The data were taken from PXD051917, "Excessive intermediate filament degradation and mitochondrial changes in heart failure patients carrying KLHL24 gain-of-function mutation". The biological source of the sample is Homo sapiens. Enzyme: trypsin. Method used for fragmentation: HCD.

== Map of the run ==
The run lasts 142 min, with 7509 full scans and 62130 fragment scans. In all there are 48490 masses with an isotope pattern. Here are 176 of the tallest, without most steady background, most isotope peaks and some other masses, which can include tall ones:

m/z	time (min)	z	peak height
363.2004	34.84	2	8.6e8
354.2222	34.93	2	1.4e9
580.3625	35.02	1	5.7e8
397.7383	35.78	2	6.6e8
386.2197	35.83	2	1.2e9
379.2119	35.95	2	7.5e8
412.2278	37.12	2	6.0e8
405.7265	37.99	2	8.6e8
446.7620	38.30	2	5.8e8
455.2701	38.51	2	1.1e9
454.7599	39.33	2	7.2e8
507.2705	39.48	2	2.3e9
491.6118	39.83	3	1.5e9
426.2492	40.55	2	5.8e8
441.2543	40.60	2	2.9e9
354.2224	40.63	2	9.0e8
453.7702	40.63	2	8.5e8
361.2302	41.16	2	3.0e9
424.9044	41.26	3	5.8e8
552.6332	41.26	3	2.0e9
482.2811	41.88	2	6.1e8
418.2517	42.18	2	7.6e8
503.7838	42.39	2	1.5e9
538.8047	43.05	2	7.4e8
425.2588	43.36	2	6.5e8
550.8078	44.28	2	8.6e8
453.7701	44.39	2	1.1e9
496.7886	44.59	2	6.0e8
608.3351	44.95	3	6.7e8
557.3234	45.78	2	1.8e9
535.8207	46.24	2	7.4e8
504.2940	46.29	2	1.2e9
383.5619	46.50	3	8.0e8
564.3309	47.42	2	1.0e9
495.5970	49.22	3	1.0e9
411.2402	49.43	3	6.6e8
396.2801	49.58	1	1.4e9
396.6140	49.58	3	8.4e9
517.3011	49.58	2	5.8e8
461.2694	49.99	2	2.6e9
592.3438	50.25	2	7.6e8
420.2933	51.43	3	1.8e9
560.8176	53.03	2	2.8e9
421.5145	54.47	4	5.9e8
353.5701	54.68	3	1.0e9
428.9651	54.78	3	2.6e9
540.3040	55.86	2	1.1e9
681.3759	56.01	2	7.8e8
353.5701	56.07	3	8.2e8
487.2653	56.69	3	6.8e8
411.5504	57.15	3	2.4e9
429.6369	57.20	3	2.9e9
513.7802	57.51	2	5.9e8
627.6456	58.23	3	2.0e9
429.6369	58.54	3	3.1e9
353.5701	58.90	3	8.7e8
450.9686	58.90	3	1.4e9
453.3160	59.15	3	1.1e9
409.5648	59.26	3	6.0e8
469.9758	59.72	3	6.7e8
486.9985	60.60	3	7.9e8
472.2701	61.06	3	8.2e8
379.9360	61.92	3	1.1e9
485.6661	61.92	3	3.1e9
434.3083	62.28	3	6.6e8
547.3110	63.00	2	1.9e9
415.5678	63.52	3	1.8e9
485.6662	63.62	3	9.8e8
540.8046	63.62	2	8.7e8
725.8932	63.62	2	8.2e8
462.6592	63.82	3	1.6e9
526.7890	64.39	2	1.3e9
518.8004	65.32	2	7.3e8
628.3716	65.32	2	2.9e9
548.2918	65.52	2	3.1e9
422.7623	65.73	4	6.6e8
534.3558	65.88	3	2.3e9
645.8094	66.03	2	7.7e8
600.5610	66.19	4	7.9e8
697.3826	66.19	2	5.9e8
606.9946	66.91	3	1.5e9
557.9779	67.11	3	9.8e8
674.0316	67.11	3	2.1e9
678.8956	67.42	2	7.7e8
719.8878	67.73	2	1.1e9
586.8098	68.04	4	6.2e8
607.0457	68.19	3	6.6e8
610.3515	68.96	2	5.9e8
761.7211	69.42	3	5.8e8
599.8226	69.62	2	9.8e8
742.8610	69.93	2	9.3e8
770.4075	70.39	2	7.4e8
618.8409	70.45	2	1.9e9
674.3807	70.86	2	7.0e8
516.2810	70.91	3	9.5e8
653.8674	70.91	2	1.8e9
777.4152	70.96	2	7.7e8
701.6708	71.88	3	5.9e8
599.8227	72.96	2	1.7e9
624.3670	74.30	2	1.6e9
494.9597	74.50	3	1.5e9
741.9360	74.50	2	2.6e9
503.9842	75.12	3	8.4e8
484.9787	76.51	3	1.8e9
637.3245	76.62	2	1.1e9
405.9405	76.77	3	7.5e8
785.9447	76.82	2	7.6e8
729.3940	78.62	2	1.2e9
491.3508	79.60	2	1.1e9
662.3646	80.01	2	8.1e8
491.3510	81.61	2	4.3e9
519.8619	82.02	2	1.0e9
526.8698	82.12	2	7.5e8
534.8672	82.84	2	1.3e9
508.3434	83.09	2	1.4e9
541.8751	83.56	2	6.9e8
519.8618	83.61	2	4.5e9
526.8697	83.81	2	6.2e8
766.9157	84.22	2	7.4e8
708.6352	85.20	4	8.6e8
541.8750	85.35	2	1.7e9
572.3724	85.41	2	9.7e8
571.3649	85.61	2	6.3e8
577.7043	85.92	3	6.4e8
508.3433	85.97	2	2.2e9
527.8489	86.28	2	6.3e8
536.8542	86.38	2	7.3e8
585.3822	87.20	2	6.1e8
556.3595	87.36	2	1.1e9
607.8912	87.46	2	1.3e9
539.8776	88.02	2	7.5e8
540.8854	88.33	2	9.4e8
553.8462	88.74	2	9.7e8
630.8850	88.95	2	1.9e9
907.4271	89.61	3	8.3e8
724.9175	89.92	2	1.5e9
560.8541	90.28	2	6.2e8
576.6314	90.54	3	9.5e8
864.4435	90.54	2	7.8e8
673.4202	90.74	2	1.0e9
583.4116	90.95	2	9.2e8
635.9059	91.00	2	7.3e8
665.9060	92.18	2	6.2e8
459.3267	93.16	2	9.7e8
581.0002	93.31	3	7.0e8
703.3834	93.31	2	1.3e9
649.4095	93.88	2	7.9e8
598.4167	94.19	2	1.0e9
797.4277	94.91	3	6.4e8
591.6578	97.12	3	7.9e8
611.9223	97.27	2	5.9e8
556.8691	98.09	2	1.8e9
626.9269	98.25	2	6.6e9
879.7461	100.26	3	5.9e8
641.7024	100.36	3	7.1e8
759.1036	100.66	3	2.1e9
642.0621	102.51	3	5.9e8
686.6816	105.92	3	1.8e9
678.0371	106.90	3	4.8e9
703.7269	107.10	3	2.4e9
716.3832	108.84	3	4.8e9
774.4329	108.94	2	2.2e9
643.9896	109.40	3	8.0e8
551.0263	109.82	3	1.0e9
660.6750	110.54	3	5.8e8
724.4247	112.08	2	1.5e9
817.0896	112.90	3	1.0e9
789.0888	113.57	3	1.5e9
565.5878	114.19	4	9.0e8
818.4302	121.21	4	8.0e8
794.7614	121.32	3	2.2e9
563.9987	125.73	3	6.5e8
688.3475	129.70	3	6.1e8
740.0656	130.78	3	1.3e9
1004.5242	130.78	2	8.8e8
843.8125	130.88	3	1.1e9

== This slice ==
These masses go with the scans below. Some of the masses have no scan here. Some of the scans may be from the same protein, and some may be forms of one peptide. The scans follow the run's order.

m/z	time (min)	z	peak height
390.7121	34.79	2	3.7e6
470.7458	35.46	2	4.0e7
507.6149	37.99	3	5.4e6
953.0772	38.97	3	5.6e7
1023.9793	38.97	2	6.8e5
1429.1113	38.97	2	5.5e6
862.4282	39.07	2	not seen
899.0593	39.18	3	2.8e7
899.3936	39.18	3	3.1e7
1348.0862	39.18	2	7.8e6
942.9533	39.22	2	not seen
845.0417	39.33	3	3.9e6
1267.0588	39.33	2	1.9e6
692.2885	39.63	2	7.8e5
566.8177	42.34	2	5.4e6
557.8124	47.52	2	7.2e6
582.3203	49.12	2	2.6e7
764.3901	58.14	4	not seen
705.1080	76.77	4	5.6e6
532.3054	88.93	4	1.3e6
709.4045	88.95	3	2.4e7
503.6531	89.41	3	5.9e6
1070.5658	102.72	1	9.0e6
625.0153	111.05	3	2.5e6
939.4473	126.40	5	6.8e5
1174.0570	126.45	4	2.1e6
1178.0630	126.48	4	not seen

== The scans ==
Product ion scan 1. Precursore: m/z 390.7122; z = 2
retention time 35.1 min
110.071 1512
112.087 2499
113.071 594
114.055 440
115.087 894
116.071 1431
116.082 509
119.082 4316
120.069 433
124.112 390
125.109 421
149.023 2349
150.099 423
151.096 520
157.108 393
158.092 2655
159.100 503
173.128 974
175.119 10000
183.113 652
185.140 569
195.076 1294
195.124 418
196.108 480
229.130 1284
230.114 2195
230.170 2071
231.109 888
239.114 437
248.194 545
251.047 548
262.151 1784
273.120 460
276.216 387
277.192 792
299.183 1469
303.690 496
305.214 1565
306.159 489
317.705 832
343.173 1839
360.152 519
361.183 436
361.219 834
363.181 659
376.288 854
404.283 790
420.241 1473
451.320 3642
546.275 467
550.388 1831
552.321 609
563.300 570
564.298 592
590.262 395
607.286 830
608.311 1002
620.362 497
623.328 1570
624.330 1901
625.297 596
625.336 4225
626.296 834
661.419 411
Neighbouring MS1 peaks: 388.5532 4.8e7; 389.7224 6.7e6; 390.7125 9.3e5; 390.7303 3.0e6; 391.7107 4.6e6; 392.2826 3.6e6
Proposed sequence: unknown

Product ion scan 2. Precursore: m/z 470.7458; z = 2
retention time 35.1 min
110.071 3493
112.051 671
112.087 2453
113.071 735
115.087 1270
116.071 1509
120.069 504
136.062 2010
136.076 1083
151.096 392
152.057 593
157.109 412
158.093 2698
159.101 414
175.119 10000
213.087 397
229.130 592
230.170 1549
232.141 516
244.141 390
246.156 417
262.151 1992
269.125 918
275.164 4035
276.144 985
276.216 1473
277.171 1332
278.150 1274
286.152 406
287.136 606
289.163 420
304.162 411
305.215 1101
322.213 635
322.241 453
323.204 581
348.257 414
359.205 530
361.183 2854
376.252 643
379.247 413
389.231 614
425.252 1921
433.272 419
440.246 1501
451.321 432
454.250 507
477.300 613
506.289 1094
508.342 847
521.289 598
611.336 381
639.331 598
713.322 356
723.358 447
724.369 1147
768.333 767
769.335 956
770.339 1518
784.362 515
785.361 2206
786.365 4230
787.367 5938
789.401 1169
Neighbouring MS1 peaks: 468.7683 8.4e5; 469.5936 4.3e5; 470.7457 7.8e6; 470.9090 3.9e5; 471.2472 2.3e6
Proposed sequence: no peptide assigned

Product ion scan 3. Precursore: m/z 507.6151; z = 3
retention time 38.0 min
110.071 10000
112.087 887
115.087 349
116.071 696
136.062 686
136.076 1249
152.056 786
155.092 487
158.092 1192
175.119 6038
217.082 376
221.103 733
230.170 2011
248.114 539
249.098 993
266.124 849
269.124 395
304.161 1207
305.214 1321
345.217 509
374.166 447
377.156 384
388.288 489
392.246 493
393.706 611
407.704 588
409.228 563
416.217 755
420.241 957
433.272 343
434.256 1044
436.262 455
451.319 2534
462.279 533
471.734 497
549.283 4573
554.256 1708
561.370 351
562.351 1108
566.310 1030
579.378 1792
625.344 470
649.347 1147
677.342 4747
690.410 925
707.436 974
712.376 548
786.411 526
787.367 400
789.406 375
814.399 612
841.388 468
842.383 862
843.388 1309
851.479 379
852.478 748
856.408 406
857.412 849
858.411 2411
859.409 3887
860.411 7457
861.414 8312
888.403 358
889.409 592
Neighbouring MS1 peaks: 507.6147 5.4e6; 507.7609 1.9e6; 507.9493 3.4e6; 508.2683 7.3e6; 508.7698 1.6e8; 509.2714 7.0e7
Proposed sequence: (tmtpro)-EDQHQQK(tmtpro) (high)
Ions assigned: 110.071 -> imm. H; 305.214 -> tag ion; 407.704 -> b4(2+); 434.256 -> b1; 451.319 -> y1; 471.734 -> b5(2+); 549.283 -> b2; 561.370 -> y2-18; 562.351 -> y2-17; 579.378 -> y2; 649.347 -> a3; 677.342 -> b3; 690.410 -> y3-17; 707.436 -> y3; 814.399 -> b4

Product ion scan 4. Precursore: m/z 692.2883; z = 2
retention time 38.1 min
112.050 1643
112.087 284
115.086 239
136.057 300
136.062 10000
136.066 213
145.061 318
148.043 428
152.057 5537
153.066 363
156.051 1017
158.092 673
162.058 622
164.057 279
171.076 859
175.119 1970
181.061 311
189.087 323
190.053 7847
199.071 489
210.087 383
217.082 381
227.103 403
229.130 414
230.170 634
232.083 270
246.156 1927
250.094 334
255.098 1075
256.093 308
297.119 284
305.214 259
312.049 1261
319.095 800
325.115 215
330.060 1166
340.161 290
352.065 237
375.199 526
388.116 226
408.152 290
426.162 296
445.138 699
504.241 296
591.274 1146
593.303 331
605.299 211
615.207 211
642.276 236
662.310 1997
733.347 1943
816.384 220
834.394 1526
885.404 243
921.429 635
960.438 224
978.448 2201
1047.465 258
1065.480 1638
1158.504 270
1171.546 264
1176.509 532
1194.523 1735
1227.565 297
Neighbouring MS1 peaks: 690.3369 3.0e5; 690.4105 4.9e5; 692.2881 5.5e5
Proposed sequence: (ac)-M(ox)ESGSTAASEEAR (high)
Ions assigned: 112.087 -> imm. R-17; 145.061 -> int SG; 158.092 -> y1-17; 162.058 -> a1; 171.076 -> int ST-18; 175.119 -> y1; 189.087 -> int ST; 190.053 -> b1; 199.071 -> int ES-18; 217.082 -> int ES; 229.130 -> y2-17; 246.156 -> y2; 255.098 -> b2-64; 319.095 -> b2; 375.199 -> y3; 388.116 -> b3-18; 445.138 -> b4-18; 504.241 -> y4; 591.274 -> y5; 662.310 -> y6; 733.347 -> y7; 816.384 -> y8-18; 834.394 -> y8; 921.429 -> y9; 960.438 -> y10-18; 978.448 -> y10; 1047.465 -> y11-18; 1065.480 -> y11; 1176.509 -> y12-18; 1194.523 -> y12

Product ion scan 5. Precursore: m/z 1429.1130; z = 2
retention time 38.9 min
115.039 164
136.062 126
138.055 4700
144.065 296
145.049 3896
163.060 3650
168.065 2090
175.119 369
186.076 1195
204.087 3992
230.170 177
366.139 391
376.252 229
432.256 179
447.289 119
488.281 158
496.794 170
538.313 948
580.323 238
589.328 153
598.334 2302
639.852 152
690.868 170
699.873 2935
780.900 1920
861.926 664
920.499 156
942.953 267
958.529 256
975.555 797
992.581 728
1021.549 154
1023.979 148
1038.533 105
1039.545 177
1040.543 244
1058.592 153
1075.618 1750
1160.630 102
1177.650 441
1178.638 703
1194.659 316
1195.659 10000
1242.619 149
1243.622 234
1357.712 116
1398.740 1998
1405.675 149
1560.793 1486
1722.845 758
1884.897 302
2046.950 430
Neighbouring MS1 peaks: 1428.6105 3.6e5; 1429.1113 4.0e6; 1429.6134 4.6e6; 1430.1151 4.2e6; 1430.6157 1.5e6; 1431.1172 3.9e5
Proposed sequence: (tmtpro)-AAN(HexNAc2Hex9)GSLR (fairly high)
Ions assigned: 138.055 -> ox HexNAc fragment; 144.065 -> ox HexNAc fragment; 168.065 -> ox HexNAc-2H2O; 175.119 -> y1; 186.076 -> ox HexNAc-H2O; 204.087 -> ox HexNAc; 366.139 -> ox HexHexNAc; 376.252 -> b1; 432.256 -> y4; 447.289 -> b2; 496.794 -> Y0(2+); 598.334 -> Y1(2+); 699.873 -> Y2(2+); 780.900 -> Y3(2+); 861.926 -> Y4(2+); 942.953 -> Y5(2+); 992.581 -> Y0; 1195.659 -> Y1; 1398.740 -> Y2; 1560.793 -> Y3; 1722.845 -> Y4; 1884.897 -> Y5

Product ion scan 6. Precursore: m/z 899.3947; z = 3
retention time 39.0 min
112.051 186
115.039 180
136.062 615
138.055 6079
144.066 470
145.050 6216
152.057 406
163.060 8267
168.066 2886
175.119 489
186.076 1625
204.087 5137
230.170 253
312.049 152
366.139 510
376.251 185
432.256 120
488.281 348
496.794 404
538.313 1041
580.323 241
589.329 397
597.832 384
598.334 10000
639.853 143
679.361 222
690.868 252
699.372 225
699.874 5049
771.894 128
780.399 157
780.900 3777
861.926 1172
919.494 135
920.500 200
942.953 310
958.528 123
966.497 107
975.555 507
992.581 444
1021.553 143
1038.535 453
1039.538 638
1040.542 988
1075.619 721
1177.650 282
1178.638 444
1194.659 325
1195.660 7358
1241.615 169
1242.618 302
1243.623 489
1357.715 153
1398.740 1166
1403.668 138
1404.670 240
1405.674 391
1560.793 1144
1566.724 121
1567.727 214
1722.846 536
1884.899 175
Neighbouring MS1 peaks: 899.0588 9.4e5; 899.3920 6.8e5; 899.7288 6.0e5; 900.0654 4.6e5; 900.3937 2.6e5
Proposed sequence: (tmtpro)-AAN(HexNAc2Hex8)GSLR via the M+1 peak (fairly high)
Ions assigned: 138.055 -> ox HexNAc fragment; 144.066 -> ox HexNAc fragment; 168.066 -> ox HexNAc-2H2O; 175.119 -> y1; 186.076 -> ox HexNAc-H2O; 204.087 -> ox HexNAc; 366.139 -> ox HexHexNAc; 376.251 -> b1; 432.256 -> y4; 496.794 -> Y0(2+); 598.334 -> Y1(2+); 699.874 -> Y2(2+); 780.900 -> Y3(2+); 861.926 -> Y4(2+); 942.953 -> Y5(2+); 992.581 -> Y0; 1195.660 -> Y1; 1398.740 -> Y2; 1560.793 -> Y3; 1722.846 -> Y4; 1884.899 -> Y5

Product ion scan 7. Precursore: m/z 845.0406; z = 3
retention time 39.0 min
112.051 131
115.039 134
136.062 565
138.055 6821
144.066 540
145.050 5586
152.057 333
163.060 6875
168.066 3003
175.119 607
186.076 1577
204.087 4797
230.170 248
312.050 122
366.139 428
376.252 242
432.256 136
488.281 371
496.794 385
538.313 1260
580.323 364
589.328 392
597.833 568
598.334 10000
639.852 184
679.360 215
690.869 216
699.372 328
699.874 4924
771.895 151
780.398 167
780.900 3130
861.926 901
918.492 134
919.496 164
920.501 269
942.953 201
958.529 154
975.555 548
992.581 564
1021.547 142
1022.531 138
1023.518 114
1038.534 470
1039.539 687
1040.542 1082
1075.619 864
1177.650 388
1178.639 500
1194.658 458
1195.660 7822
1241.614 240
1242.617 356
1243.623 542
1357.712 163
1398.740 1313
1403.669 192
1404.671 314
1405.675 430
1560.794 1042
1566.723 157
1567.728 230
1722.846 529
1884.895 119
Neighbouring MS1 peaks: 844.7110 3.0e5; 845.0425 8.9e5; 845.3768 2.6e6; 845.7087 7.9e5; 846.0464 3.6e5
Proposed sequence: (tmtpro)-AAN(HexNAc2Hex7)GSLR (fairly high)
Ions assigned: 138.055 -> ox HexNAc fragment; 144.066 -> ox HexNAc fragment; 168.066 -> ox HexNAc-2H2O; 175.119 -> y1; 186.076 -> ox HexNAc-H2O; 204.087 -> ox HexNAc; 366.139 -> ox HexHexNAc; 376.252 -> b1; 432.256 -> y4; 496.794 -> Y0(2+); 598.334 -> Y1(2+); 699.874 -> Y2(2+); 780.900 -> Y3(2+); 861.926 -> Y4(2+); 942.953 -> Y5(2+); 992.581 -> Y0; 1195.660 -> Y1; 1398.740 -> Y2; 1560.794 -> Y3; 1722.846 -> Y4; 1884.895 -> Y5

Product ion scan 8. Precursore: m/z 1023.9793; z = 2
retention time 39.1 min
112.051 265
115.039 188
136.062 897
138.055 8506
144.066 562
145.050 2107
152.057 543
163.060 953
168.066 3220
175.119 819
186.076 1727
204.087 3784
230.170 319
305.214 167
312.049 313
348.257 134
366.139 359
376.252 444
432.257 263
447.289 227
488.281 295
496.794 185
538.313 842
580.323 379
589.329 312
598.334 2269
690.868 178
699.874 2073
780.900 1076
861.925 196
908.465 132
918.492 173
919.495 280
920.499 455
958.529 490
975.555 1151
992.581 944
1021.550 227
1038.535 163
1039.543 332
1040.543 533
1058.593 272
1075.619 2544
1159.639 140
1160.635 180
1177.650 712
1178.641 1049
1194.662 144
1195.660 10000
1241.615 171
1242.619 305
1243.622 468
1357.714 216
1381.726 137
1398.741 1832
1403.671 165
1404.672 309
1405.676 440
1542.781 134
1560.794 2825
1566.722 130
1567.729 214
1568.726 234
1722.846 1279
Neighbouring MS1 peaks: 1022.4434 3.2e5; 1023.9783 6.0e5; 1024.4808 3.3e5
Proposed sequence: (tmtpro)-AAN(HexNAc2Hex4)GSLR (fairly high)
Ions assigned: 138.055 -> ox HexNAc fragment; 144.066 -> ox HexNAc fragment; 168.066 -> ox HexNAc-2H2O; 175.119 -> y1; 186.076 -> ox HexNAc-H2O; 204.087 -> ox HexNAc; 305.214 -> tag ion; 348.257 -> a1; 366.139 -> ox HexHexNAc; 376.252 -> b1; 432.257 -> y4; 447.289 -> b2; 496.794 -> Y0(2+); 598.334 -> Y1(2+); 699.874 -> Y2(2+); 780.900 -> Y3(2+); 861.925 -> Y4(2+); 992.581 -> Y0; 1195.660 -> Y1; 1398.741 -> Y2; 1560.794 -> Y3; 1722.846 -> Y4

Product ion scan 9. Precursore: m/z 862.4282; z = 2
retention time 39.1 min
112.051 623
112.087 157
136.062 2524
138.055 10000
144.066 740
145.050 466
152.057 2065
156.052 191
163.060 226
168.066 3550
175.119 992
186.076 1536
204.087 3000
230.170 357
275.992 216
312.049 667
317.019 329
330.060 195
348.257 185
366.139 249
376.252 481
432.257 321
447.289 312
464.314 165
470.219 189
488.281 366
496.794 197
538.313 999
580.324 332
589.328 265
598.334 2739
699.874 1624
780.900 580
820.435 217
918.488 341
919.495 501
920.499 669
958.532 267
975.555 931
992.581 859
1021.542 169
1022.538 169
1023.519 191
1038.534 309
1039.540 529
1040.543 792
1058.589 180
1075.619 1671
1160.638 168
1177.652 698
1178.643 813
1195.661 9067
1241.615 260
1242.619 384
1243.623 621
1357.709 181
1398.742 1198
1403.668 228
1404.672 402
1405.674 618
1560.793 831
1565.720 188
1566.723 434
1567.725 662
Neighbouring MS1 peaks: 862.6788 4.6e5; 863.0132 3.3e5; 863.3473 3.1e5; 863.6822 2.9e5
Proposed sequence: (tmtpro)-AAN(HexNAc2Hex2)GSLR via the M+1 peak (fairly high)
Ions assigned: 112.087 -> imm. R-17; 138.055 -> ox HexNAc fragment; 144.066 -> ox HexNAc fragment; 168.066 -> ox HexNAc-2H2O; 175.119 -> y1; 186.076 -> ox HexNAc-H2O; 204.087 -> ox HexNAc; 348.257 -> a1; 366.139 -> ox HexHexNAc; 376.252 -> b1; 432.257 -> y4; 447.289 -> b2; 496.794 -> Y0(2+); 598.334 -> Y1(2+); 699.874 -> Y2(2+); 780.900 -> Y3(2+); 992.581 -> Y0; 1195.661 -> Y1; 1398.742 -> Y2; 1560.793 -> Y3

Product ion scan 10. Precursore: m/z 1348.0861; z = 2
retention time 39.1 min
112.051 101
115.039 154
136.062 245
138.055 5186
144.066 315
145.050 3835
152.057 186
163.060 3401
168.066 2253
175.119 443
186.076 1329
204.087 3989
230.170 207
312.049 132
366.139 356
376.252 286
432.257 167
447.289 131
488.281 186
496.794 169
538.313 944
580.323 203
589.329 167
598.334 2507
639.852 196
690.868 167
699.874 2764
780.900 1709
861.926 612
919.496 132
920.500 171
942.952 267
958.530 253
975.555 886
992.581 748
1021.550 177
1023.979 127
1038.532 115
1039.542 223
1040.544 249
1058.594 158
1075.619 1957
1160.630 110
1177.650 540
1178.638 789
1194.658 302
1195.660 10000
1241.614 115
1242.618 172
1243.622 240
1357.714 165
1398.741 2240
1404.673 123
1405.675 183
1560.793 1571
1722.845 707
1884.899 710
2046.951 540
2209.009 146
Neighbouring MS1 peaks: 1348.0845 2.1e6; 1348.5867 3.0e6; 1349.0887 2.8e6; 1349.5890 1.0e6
Proposed sequence: (tmtpro)-AAN(HexNAc2Hex8)GSLR (fairly high)
Ions assigned: 138.055 -> ox HexNAc fragment; 144.066 -> ox HexNAc fragment; 168.066 -> ox HexNAc-2H2O; 175.119 -> y1; 186.076 -> ox HexNAc-H2O; 204.087 -> ox HexNAc; 366.139 -> ox HexHexNAc; 376.252 -> b1; 432.257 -> y4; 447.289 -> b2; 496.794 -> Y0(2+); 598.334 -> Y1(2+); 699.874 -> Y2(2+); 780.900 -> Y3(2+); 861.926 -> Y4(2+); 942.952 -> Y5(2+); 992.581 -> Y0; 1195.660 -> Y1; 1398.741 -> Y2; 1560.793 -> Y3; 1722.845 -> Y4; 1884.899 -> Y5

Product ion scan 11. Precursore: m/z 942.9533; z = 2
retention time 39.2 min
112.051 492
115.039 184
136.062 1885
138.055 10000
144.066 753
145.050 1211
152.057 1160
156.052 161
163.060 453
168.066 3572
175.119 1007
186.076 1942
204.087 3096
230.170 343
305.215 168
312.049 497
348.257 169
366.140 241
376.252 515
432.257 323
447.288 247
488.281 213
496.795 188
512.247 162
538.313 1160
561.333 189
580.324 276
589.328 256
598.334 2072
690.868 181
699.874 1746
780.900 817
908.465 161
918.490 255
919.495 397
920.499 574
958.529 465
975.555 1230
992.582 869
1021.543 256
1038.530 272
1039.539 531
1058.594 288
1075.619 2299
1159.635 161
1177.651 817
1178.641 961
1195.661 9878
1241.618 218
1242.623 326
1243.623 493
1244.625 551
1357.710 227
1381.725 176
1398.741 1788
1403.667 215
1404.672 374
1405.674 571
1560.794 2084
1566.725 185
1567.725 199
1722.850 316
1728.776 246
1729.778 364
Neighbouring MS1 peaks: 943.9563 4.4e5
Proposed sequence: (tmtpro)-AAN(HexNAc2Hex3)GSLR (fairly high)
Ions assigned: 138.055 -> ox HexNAc fragment; 144.066 -> ox HexNAc fragment; 168.066 -> ox HexNAc-2H2O; 175.119 -> y1; 186.076 -> ox HexNAc-H2O; 204.087 -> ox HexNAc; 305.215 -> tag ion; 348.257 -> a1; 366.140 -> ox HexHexNAc; 376.252 -> b1; 432.257 -> y4; 447.288 -> b2; 496.795 -> Y0(2+); 561.333 -> b3; 598.334 -> Y1(2+); 699.874 -> Y2(2+); 780.900 -> Y3(2+); 992.582 -> Y0; 1195.661 -> Y1; 1398.741 -> Y2; 1560.794 -> Y3; 1722.850 -> Y4

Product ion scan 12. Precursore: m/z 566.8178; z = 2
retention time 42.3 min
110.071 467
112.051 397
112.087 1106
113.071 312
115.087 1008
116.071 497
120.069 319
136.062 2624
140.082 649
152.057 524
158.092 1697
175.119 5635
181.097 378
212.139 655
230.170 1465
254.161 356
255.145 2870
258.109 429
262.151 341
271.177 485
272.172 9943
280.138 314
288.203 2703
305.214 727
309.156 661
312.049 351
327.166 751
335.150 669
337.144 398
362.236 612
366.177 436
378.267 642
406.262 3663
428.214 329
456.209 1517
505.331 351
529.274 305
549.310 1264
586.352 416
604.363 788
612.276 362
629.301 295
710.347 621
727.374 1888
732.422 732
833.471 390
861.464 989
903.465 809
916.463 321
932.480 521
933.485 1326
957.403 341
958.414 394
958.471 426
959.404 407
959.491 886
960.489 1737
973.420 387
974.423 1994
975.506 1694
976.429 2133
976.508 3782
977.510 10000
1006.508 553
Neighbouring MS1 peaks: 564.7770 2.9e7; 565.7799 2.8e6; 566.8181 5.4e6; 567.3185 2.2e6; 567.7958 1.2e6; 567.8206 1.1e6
Proposed sequence: (tmtpro)-TPTQEPR (high)
Ions assigned: 112.087 -> imm. R-17; 158.092 -> y1-17; 175.119 -> y1; 254.161 -> y2-18; 255.145 -> y2-17; 272.172 -> y2; 305.214 -> tag ion; 309.156 -> int PTQ-18; 327.166 -> int PTQ; 378.267 -> a1; 406.262 -> b1; 456.209 -> int PTQE; 529.274 -> y4; 586.352 -> b3-18; 604.363 -> b3; 710.347 -> y6-17; 727.374 -> y6; 732.422 -> b4; 833.471 -> a5; 861.464 -> b5

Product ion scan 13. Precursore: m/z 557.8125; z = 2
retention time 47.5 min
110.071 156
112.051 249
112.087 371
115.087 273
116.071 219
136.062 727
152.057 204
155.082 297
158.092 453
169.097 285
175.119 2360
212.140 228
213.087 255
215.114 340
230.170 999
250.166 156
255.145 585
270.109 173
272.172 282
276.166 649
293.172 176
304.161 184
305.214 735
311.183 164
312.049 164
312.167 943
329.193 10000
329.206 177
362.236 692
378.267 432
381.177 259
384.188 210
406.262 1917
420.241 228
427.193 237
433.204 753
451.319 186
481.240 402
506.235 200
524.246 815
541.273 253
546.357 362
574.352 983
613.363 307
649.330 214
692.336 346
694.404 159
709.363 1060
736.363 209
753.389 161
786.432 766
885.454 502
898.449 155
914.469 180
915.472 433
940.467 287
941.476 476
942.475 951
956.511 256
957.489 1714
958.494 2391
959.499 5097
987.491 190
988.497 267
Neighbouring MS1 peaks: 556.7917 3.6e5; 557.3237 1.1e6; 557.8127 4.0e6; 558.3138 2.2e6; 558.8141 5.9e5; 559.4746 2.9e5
Proposed sequence: (tmtpro)-TPAPDGPR (high)
Ions assigned: 112.087 -> imm. R-17; 155.082 -> int GP; 158.092 -> y1-17; 169.097 -> int PA; 175.119 -> y1; 213.087 -> int PD; 255.145 -> y2-17; 270.109 -> int PDG; 272.172 -> y2; 305.214 -> tag ion; 311.183 -> y3-18; 312.167 -> y3-17; 329.193 -> y3; 378.267 -> a1; 381.177 -> int PAPD; 406.262 -> b1; 427.193 -> y4-17; 524.246 -> y5-17; 541.273 -> y5; 546.357 -> a3; 574.352 -> b3; 692.336 -> y7-17; 709.363 -> y7; 786.432 -> b5

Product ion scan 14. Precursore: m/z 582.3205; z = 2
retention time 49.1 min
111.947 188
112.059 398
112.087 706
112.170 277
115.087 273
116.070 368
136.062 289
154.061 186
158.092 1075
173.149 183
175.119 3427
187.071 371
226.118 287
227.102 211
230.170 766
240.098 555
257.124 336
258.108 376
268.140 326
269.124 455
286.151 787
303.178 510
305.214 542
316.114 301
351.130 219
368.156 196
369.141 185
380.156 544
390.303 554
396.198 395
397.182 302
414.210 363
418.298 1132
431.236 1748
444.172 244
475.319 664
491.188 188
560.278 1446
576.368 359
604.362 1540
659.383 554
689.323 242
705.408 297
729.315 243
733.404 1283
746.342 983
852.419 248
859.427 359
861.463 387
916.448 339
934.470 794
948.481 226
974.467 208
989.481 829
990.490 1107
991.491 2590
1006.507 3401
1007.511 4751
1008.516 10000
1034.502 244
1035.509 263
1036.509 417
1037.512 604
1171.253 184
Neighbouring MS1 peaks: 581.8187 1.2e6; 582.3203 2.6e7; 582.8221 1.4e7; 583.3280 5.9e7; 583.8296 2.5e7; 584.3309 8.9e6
Proposed sequence: (tmtpro)-LGEEQQR (high)
Ions assigned: 112.087 -> imm. R-17; 158.092 -> y1-17; 175.119 -> y1; 286.151 -> y2-17; 303.178 -> y2; 305.214 -> tag ion; 316.114 -> int GEE; 390.303 -> a1; 414.210 -> y3-17; 418.298 -> b1; 431.236 -> y3; 444.172 -> int GEEQ; 475.319 -> b2; 560.278 -> y4; 576.368 -> a3; 604.362 -> b3; 689.323 -> y5; 705.408 -> a4; 729.315 -> y6-17; 733.404 -> b4; 746.342 -> y6; 861.463 -> b5

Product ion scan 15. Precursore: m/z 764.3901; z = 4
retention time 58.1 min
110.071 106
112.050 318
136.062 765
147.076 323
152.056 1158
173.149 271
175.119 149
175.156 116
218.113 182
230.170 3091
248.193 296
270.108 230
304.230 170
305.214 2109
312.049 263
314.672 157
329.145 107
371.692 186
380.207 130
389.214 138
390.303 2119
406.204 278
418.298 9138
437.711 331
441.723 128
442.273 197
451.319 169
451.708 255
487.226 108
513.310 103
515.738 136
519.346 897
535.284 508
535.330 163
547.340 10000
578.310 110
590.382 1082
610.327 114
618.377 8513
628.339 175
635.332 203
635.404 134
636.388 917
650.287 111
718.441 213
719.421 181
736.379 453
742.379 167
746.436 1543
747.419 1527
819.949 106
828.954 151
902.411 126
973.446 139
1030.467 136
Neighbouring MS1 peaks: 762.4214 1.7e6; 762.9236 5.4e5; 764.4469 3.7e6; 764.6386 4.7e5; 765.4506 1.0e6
Proposed sequence: (tmtpro)-HADNC(cam)AGPDGVEGENGGETK(tmtpro)K(tmtpro) (fairly high)
Ions assigned: 110.071 -> imm. H; 305.214 -> tag ion; 314.672 -> b3(2+); 371.692 -> b4(2+); 442.273 -> b1; 451.319 -> y1; 451.708 -> b5(2+); 487.226 -> b6(2+); 513.310 -> b2; 515.738 -> b7(2+); 610.327 -> b3-18; 628.339 -> b3; 650.287 -> b10(2+); 742.379 -> b4; 819.949 -> y10-18(2+); 828.954 -> y10(2+); 902.411 -> b5; 973.446 -> b6; 1030.467 -> b7

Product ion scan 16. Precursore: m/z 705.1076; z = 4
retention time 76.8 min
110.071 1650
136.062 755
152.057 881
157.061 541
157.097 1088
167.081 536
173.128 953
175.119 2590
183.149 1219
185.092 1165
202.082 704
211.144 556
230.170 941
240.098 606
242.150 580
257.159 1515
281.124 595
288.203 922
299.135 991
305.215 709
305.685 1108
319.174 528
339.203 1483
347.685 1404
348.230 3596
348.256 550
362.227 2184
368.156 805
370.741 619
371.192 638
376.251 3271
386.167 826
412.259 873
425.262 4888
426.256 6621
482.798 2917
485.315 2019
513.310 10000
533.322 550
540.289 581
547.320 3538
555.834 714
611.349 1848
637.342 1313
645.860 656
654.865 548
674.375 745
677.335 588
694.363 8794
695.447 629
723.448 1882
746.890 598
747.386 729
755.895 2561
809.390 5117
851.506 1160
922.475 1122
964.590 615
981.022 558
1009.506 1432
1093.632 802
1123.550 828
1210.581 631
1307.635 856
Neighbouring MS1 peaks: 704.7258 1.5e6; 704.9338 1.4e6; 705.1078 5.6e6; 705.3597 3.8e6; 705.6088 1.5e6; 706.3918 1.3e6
Proposed sequence: (tmtpro)-AHPLQLEQSSDPSNSIDGPDHLR (high)
Ions assigned: 110.071 -> imm. H; 157.097 -> int PS-28; 167.081 -> int PS-18; 175.119 -> y1; 183.149 -> int PL-28; 185.092 -> int PS; 202.082 -> int SN; 211.144 -> int PL; 242.150 -> int LQ; 257.159 -> b2(2+); 281.124 -> int PSN-18; 288.203 -> y2; 299.135 -> int PSN; 305.215 -> tag ion; 305.685 -> b3(2+); 319.174 -> y5(2+); 339.203 -> int PLQ; 347.685 -> y6(2+); 348.256 -> a1; 362.227 -> b4(2+); 371.192 -> int QLE; 376.251 -> b1; 386.167 -> int PSNS; 425.262 -> y3; 426.256 -> b5(2+); 482.798 -> b6(2+); 485.315 -> a2; 513.310 -> b2; 540.289 -> y4; 547.320 -> b7(2+); 611.349 -> b8(2+); 637.342 -> y5; 645.860 -> b9-18(2+); 654.865 -> b9(2+); 677.335 -> y6-17; 694.363 -> y6; 723.448 -> b4; 746.890 -> b11-18(2+); 747.386 -> b11-17(2+); 755.895 -> b11(2+); 809.390 -> y7; 851.506 -> b5; 922.475 -> y8; 964.590 -> b6; 1009.506 -> y9; 1093.632 -> b7; 1123.550 -> y10; 1210.581 -> y11; 1307.635 -> y12

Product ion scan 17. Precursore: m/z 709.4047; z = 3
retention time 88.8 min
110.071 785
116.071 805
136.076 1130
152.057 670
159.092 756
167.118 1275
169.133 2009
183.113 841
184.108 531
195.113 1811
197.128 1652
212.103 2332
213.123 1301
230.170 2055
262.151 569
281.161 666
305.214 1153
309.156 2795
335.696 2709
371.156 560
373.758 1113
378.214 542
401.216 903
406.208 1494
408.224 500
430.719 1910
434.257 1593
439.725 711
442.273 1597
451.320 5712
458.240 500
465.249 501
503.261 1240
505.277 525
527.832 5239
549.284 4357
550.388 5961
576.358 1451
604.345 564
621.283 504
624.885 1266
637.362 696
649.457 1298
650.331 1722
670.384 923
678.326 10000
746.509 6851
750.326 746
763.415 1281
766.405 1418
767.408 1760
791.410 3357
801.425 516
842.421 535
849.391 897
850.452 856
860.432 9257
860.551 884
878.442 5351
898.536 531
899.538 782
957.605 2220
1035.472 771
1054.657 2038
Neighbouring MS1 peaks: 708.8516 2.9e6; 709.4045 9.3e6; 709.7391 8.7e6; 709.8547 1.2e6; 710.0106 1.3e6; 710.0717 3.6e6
Proposed sequence: (tmtpro)-EDEISPPPPNPVVK(tmtpro) (high)
Ions assigned: 167.118 -> int PP-28; 169.133 -> int PV-28; 184.108 -> int PN-28; 195.113 -> int PP; 197.128 -> int PV; 212.103 -> int PN; 305.214 -> tag ion; 309.156 -> int PPN; 373.758 -> y4(2+); 406.208 -> int PPPN; 408.224 -> int PNPV; 434.257 -> b1; 451.320 -> y1; 503.261 -> int PPPPN; 505.277 -> int PPNPV; 527.832 -> y7(2+); 549.284 -> b2; 550.388 -> y2; 576.358 -> y8(2+); 604.345 -> int PPNPVV; 624.885 -> y9(2+); 649.457 -> y3; 650.331 -> a3; 678.326 -> b3; 746.509 -> y4; 763.415 -> a4; 791.410 -> b4; 850.452 -> a5; 860.432 -> b5-18; 860.551 -> y5; 878.442 -> b5; 957.605 -> y6; 1054.657 -> y7

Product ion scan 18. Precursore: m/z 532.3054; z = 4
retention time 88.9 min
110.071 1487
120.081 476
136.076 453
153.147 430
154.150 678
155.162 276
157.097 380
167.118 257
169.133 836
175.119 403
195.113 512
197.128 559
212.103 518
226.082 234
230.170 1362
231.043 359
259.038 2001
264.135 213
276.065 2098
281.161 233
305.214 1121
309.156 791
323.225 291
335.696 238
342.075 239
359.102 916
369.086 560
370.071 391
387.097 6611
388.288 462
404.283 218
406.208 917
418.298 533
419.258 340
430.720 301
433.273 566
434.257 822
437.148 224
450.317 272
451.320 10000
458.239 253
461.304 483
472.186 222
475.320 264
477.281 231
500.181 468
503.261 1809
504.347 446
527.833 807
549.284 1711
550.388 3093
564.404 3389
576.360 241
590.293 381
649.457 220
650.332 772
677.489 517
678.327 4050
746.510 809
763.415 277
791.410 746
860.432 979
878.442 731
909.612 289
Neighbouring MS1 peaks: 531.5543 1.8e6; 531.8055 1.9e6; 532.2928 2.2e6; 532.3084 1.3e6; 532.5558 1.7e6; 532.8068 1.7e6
Same neutral mass as scan 17, at another charge and at about the same time. Recurring here: scan 17's b4, b5, y1, y2, y3, y4, y7(2+) and y8(2+).
Proposed sequence: (tmtpro)-EDEISPPPPNPVVK(tmtpro) (high)
Ions assigned: 305.214 -> tag ion; 309.156 -> int PPN; 406.208 -> int PPPN; 434.257 -> b1; 451.320 -> y1; 503.261 -> int PPPPN; 527.833 -> y7(2+); 549.284 -> b2; 550.388 -> y2; 576.360 -> y8(2+); 649.457 -> y3; 650.332 -> a3; 678.327 -> b3; 746.510 -> y4; 763.415 -> a4; 791.410 -> b4; 860.432 -> b5-18; 878.442 -> b5

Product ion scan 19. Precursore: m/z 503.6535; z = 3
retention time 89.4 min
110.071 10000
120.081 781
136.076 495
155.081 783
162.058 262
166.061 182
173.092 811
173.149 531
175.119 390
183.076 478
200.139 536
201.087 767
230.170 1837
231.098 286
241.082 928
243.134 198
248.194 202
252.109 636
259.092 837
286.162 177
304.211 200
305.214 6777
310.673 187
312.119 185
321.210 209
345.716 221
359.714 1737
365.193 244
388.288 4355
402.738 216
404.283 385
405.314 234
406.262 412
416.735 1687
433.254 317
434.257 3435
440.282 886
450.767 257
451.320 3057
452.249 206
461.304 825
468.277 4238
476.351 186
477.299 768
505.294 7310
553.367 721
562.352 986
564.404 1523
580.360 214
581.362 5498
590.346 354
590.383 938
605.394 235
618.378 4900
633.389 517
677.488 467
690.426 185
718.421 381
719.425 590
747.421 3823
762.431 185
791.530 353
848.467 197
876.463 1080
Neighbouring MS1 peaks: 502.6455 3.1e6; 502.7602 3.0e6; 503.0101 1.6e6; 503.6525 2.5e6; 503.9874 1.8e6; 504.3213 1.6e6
Proposed sequence: (tmtpro)-YIHNLLK(tmtpro) (high)
Ions assigned: 110.071 -> imm. H; 136.076 -> imm. Y; 305.214 -> tag ion; 359.714 -> b3(2+); 365.193 -> int IHN; 416.735 -> b4(2+); 440.282 -> a1; 451.320 -> y1; 468.277 -> b1; 553.367 -> a2; 564.404 -> y2; 581.362 -> b2; 677.488 -> y3; 690.426 -> a3; 718.421 -> b3; 791.530 -> y4

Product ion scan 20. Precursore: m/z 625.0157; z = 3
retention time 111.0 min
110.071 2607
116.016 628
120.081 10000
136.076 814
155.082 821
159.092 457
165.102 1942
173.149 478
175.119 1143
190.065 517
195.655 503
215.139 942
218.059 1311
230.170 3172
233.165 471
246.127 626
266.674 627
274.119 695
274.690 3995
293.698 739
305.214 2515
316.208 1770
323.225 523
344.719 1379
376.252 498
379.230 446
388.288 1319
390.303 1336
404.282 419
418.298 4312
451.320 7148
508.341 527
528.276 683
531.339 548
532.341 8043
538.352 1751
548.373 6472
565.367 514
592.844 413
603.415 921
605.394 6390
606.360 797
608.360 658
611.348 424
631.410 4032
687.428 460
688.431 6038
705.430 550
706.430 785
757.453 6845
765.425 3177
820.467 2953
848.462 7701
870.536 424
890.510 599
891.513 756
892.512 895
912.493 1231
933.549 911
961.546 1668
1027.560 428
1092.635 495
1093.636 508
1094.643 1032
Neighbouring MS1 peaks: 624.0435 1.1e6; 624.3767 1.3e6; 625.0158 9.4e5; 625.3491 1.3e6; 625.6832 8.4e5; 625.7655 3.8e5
Proposed sequence: (tmtpro)-INVGC(cam)IFC(cam)GPK(tmtpro) (high)
Ions assigned: 120.081 -> imm. F; 155.082 -> int GP; 190.065 -> int GC(cam)-28; 218.059 -> int GC(cam); 274.690 -> y2(2+); 305.214 -> tag ion; 390.303 -> a1; 418.298 -> b1; 451.320 -> y1; 532.341 -> b2; 548.373 -> y2; 603.415 -> a3; 605.394 -> y3; 631.410 -> b3; 688.431 -> b4; 765.425 -> y4; 820.467 -> a5; 848.462 -> b5; 912.493 -> y5; 933.549 -> a6; 961.546 -> b6

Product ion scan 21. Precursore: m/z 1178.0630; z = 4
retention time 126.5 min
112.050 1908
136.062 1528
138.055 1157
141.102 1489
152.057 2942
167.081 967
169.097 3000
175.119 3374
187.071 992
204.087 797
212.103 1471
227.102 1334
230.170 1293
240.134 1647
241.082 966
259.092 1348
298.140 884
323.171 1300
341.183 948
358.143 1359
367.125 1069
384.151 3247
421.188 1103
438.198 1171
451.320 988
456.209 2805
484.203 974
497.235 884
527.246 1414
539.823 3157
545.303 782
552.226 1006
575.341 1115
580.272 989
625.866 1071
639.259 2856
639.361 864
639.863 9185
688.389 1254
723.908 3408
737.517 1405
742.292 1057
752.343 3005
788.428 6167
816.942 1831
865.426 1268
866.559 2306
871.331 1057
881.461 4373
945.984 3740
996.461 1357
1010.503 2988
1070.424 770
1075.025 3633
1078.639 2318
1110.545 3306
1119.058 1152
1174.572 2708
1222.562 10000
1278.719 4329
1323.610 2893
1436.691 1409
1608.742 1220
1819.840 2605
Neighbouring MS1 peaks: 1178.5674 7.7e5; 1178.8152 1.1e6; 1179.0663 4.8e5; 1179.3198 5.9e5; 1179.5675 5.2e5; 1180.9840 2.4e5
Proposed sequence: (tmtpro)-K(tmtpro)EPDAEPAEGEEEEAQP(ox)AATDAPNGDLTPEMILSMMDR (fairly high) or (tmtpro)-K(tmtpro)EPDAEPAEGEEEEAQPAATDAP(ox)NGDLTPEMILSMMDR (very low)
Too few site-determining ions to place the modification firmly.
Ions assigned (best match): 141.102 -> int PA-28; 169.097 -> int PA; 175.119 -> y1; 187.071 -> int DA; 212.103 -> int PN; 227.102 -> int EP; 241.082 -> int EE-18; 259.092 -> int EE; 298.140 -> int AEP; 358.143 -> int PEM; 384.151 -> int PNGD; 421.188 -> y3; 484.203 -> int PAEGE; 497.235 -> int PNGDL; 539.823 -> b4(2+); 552.226 -> y4; 575.341 -> b5(2+); 639.259 -> y5; 639.863 -> b6(2+); 688.389 -> b7(2+); 723.908 -> b8(2+); 737.517 -> b1; 752.343 -> y6; 788.428 -> b9(2+); 816.942 -> b10(2+); 865.426 -> y7; 866.559 -> b2; 881.461 -> b11(2+); 945.984 -> b12(2+); 996.461 -> y8; 1010.503 -> b13(2+); 1075.025 -> b14(2+); 1078.639 -> b4; 1110.545 -> b15(2+); 1174.572 -> b16(2+); 1222.562 -> y10; 1278.719 -> b6; 1323.610 -> y11; 1436.691 -> y12; 1608.742 -> y14; 1819.840 -> y16

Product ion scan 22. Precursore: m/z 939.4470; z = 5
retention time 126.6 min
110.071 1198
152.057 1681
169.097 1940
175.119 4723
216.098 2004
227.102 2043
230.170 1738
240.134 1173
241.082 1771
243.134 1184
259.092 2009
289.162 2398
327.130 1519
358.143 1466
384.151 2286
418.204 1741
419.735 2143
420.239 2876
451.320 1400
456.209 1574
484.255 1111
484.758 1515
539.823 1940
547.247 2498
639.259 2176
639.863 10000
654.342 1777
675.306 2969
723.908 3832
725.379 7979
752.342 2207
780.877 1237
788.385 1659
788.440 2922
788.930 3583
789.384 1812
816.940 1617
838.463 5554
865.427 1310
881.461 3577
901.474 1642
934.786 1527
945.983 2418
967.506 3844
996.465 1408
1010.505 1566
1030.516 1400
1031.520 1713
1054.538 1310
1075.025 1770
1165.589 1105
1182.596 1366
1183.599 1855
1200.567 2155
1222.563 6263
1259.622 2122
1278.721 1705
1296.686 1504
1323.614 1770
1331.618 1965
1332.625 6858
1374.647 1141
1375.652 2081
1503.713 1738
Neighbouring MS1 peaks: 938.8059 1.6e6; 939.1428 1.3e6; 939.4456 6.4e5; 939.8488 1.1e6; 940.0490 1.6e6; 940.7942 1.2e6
Against scan 21, this peptide measures about 16.02 Da lighter. Shared peaks include that scan's b14(2+), y1, y5, y6, y7, y8, y10 and y11.
Proposed sequence: (tmtpro)-K(tmtpro)EPDAEPAEGEEEEAQPAATDAPNGDLTPEMILSMMDR (fairly high)
Ions assigned: 175.119 -> y1; 240.134 -> int PAA; 358.143 -> int PEM; 384.151 -> int PNGD; 456.209 -> int PAATD; 539.823 -> b4(2+); 639.259 -> y5; 639.863 -> b6(2+); 723.908 -> b8(2+); 752.342 -> y6; 816.940 -> b10(2+); 865.427 -> y7; 881.461 -> b11(2+); 945.983 -> b12(2+); 996.465 -> y8; 1010.505 -> b13(2+); 1075.025 -> b14(2+); 1222.563 -> y10; 1278.721 -> b6; 1323.614 -> y11

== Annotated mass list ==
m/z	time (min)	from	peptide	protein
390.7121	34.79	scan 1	not assigned	-
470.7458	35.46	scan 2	not assigned	-
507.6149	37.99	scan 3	(tmtpro)-EDQHQQK(tmtpro)	NSRP1
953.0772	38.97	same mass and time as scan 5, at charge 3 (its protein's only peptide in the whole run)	(tmtpro)-AAN(HexNAc2Hex9)GSLR	LAMP1 (rests on one peptide)
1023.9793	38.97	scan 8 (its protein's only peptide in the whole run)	(tmtpro)-AAN(HexNAc2Hex4)GSLR	LAMP1 (rests on one peptide)
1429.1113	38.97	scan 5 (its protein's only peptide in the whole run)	(tmtpro)-AAN(HexNAc2Hex9)GSLR	LAMP1 (rests on one peptide)
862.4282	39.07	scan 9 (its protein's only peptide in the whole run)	(tmtpro)-AAN(HexNAc2Hex2)GSLR via the M+1 peak	LAMP1 (rests on one peptide)
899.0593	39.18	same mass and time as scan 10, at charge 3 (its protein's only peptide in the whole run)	(tmtpro)-AAN(HexNAc2Hex8)GSLR	LAMP1 (rests on one peptide)
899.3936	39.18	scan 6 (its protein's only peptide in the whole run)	(tmtpro)-AAN(HexNAc2Hex8)GSLR via the M+1 peak	LAMP1 (rests on one peptide)
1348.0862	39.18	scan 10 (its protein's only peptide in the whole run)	(tmtpro)-AAN(HexNAc2Hex8)GSLR	LAMP1 (rests on one peptide)
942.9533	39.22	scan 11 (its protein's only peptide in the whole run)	(tmtpro)-AAN(HexNAc2Hex3)GSLR	LAMP1 (rests on one peptide)
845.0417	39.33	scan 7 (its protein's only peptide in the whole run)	(tmtpro)-AAN(HexNAc2Hex7)GSLR	LAMP1 (rests on one peptide)
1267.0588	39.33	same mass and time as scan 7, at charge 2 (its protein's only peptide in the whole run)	(tmtpro)-AAN(HexNAc2Hex7)GSLR	LAMP1 (rests on one peptide)
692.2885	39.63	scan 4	(ac)-M(ox)ESGSTAASEEAR	PRKAR1A
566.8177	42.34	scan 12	(tmtpro)-TPTQEPR	PNPLA6
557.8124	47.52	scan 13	(tmtpro)-TPAPDGPR	PNPLA6
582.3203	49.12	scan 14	(tmtpro)-LGEEQQR	IRF2BPL
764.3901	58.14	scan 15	(tmtpro)-HADNC(cam)AGPDGVEGENGGETK(tmtpro)K(tmtpro)	CTCF
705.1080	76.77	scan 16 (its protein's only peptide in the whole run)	(tmtpro)-AHPLQLEQSSDPSNSIDGPDHLR	TRAPPC8 (rests on one peptide)
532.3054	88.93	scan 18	(tmtpro)-EDEISPPPPNPVVK(tmtpro)	PRKAR1A
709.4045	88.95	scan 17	(tmtpro)-EDEISPPPPNPVVK(tmtpro)	PRKAR1A
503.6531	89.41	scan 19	(tmtpro)-YIHNLLK(tmtpro)	NSRP1
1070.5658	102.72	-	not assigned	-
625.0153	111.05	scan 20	(tmtpro)-INVGC(cam)IFC(cam)GPK(tmtpro)	HBS1L
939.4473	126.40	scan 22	(tmtpro)-K(tmtpro)EPDAEPAEGEEEEAQPAATDAPNGDLTPEMILSMMDR	CTCF
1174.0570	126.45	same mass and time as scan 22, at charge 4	(tmtpro)-K(tmtpro)EPDAEPAEGEEEEAQPAATDAPNGDLTPEMILSMMDR	CTCF
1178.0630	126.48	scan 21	(tmtpro)-K(tmtpro)EPDAEPAEGEEEEAQP(ox)AATDAPNGDLTPEMILSMMDR (site uncertain)	CTCF

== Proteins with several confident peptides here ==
- Scans 3 and 19: 2 peptides of Nuclear speckle splicing regulatory protein 1 (NSRP1, Q9H0G5). These scans cover residues 103-109 and 317-323 of its 558 residues.
- Scans 4, 17 and 18: 2 peptides of cAMP-dependent protein kinase type I-alpha regulatory subunit (PRKAR1A, P10644). These scans cover residues 1-13 and 79-92 of its 381 residues.
- Scans 12 and 13: 2 peptides of Patatin-like phospholipase domain-containing protein 6 (PNPLA6, Q8IY17). These scans cover residues 88-95 and 464-470 of its 1375 residues.
- Scans 15, 21 and 22: 2 peptides of Transcriptional repressor CTCF (CTCF, P49711). These scans cover residues 573-593 and 690-727 of its 727 residues.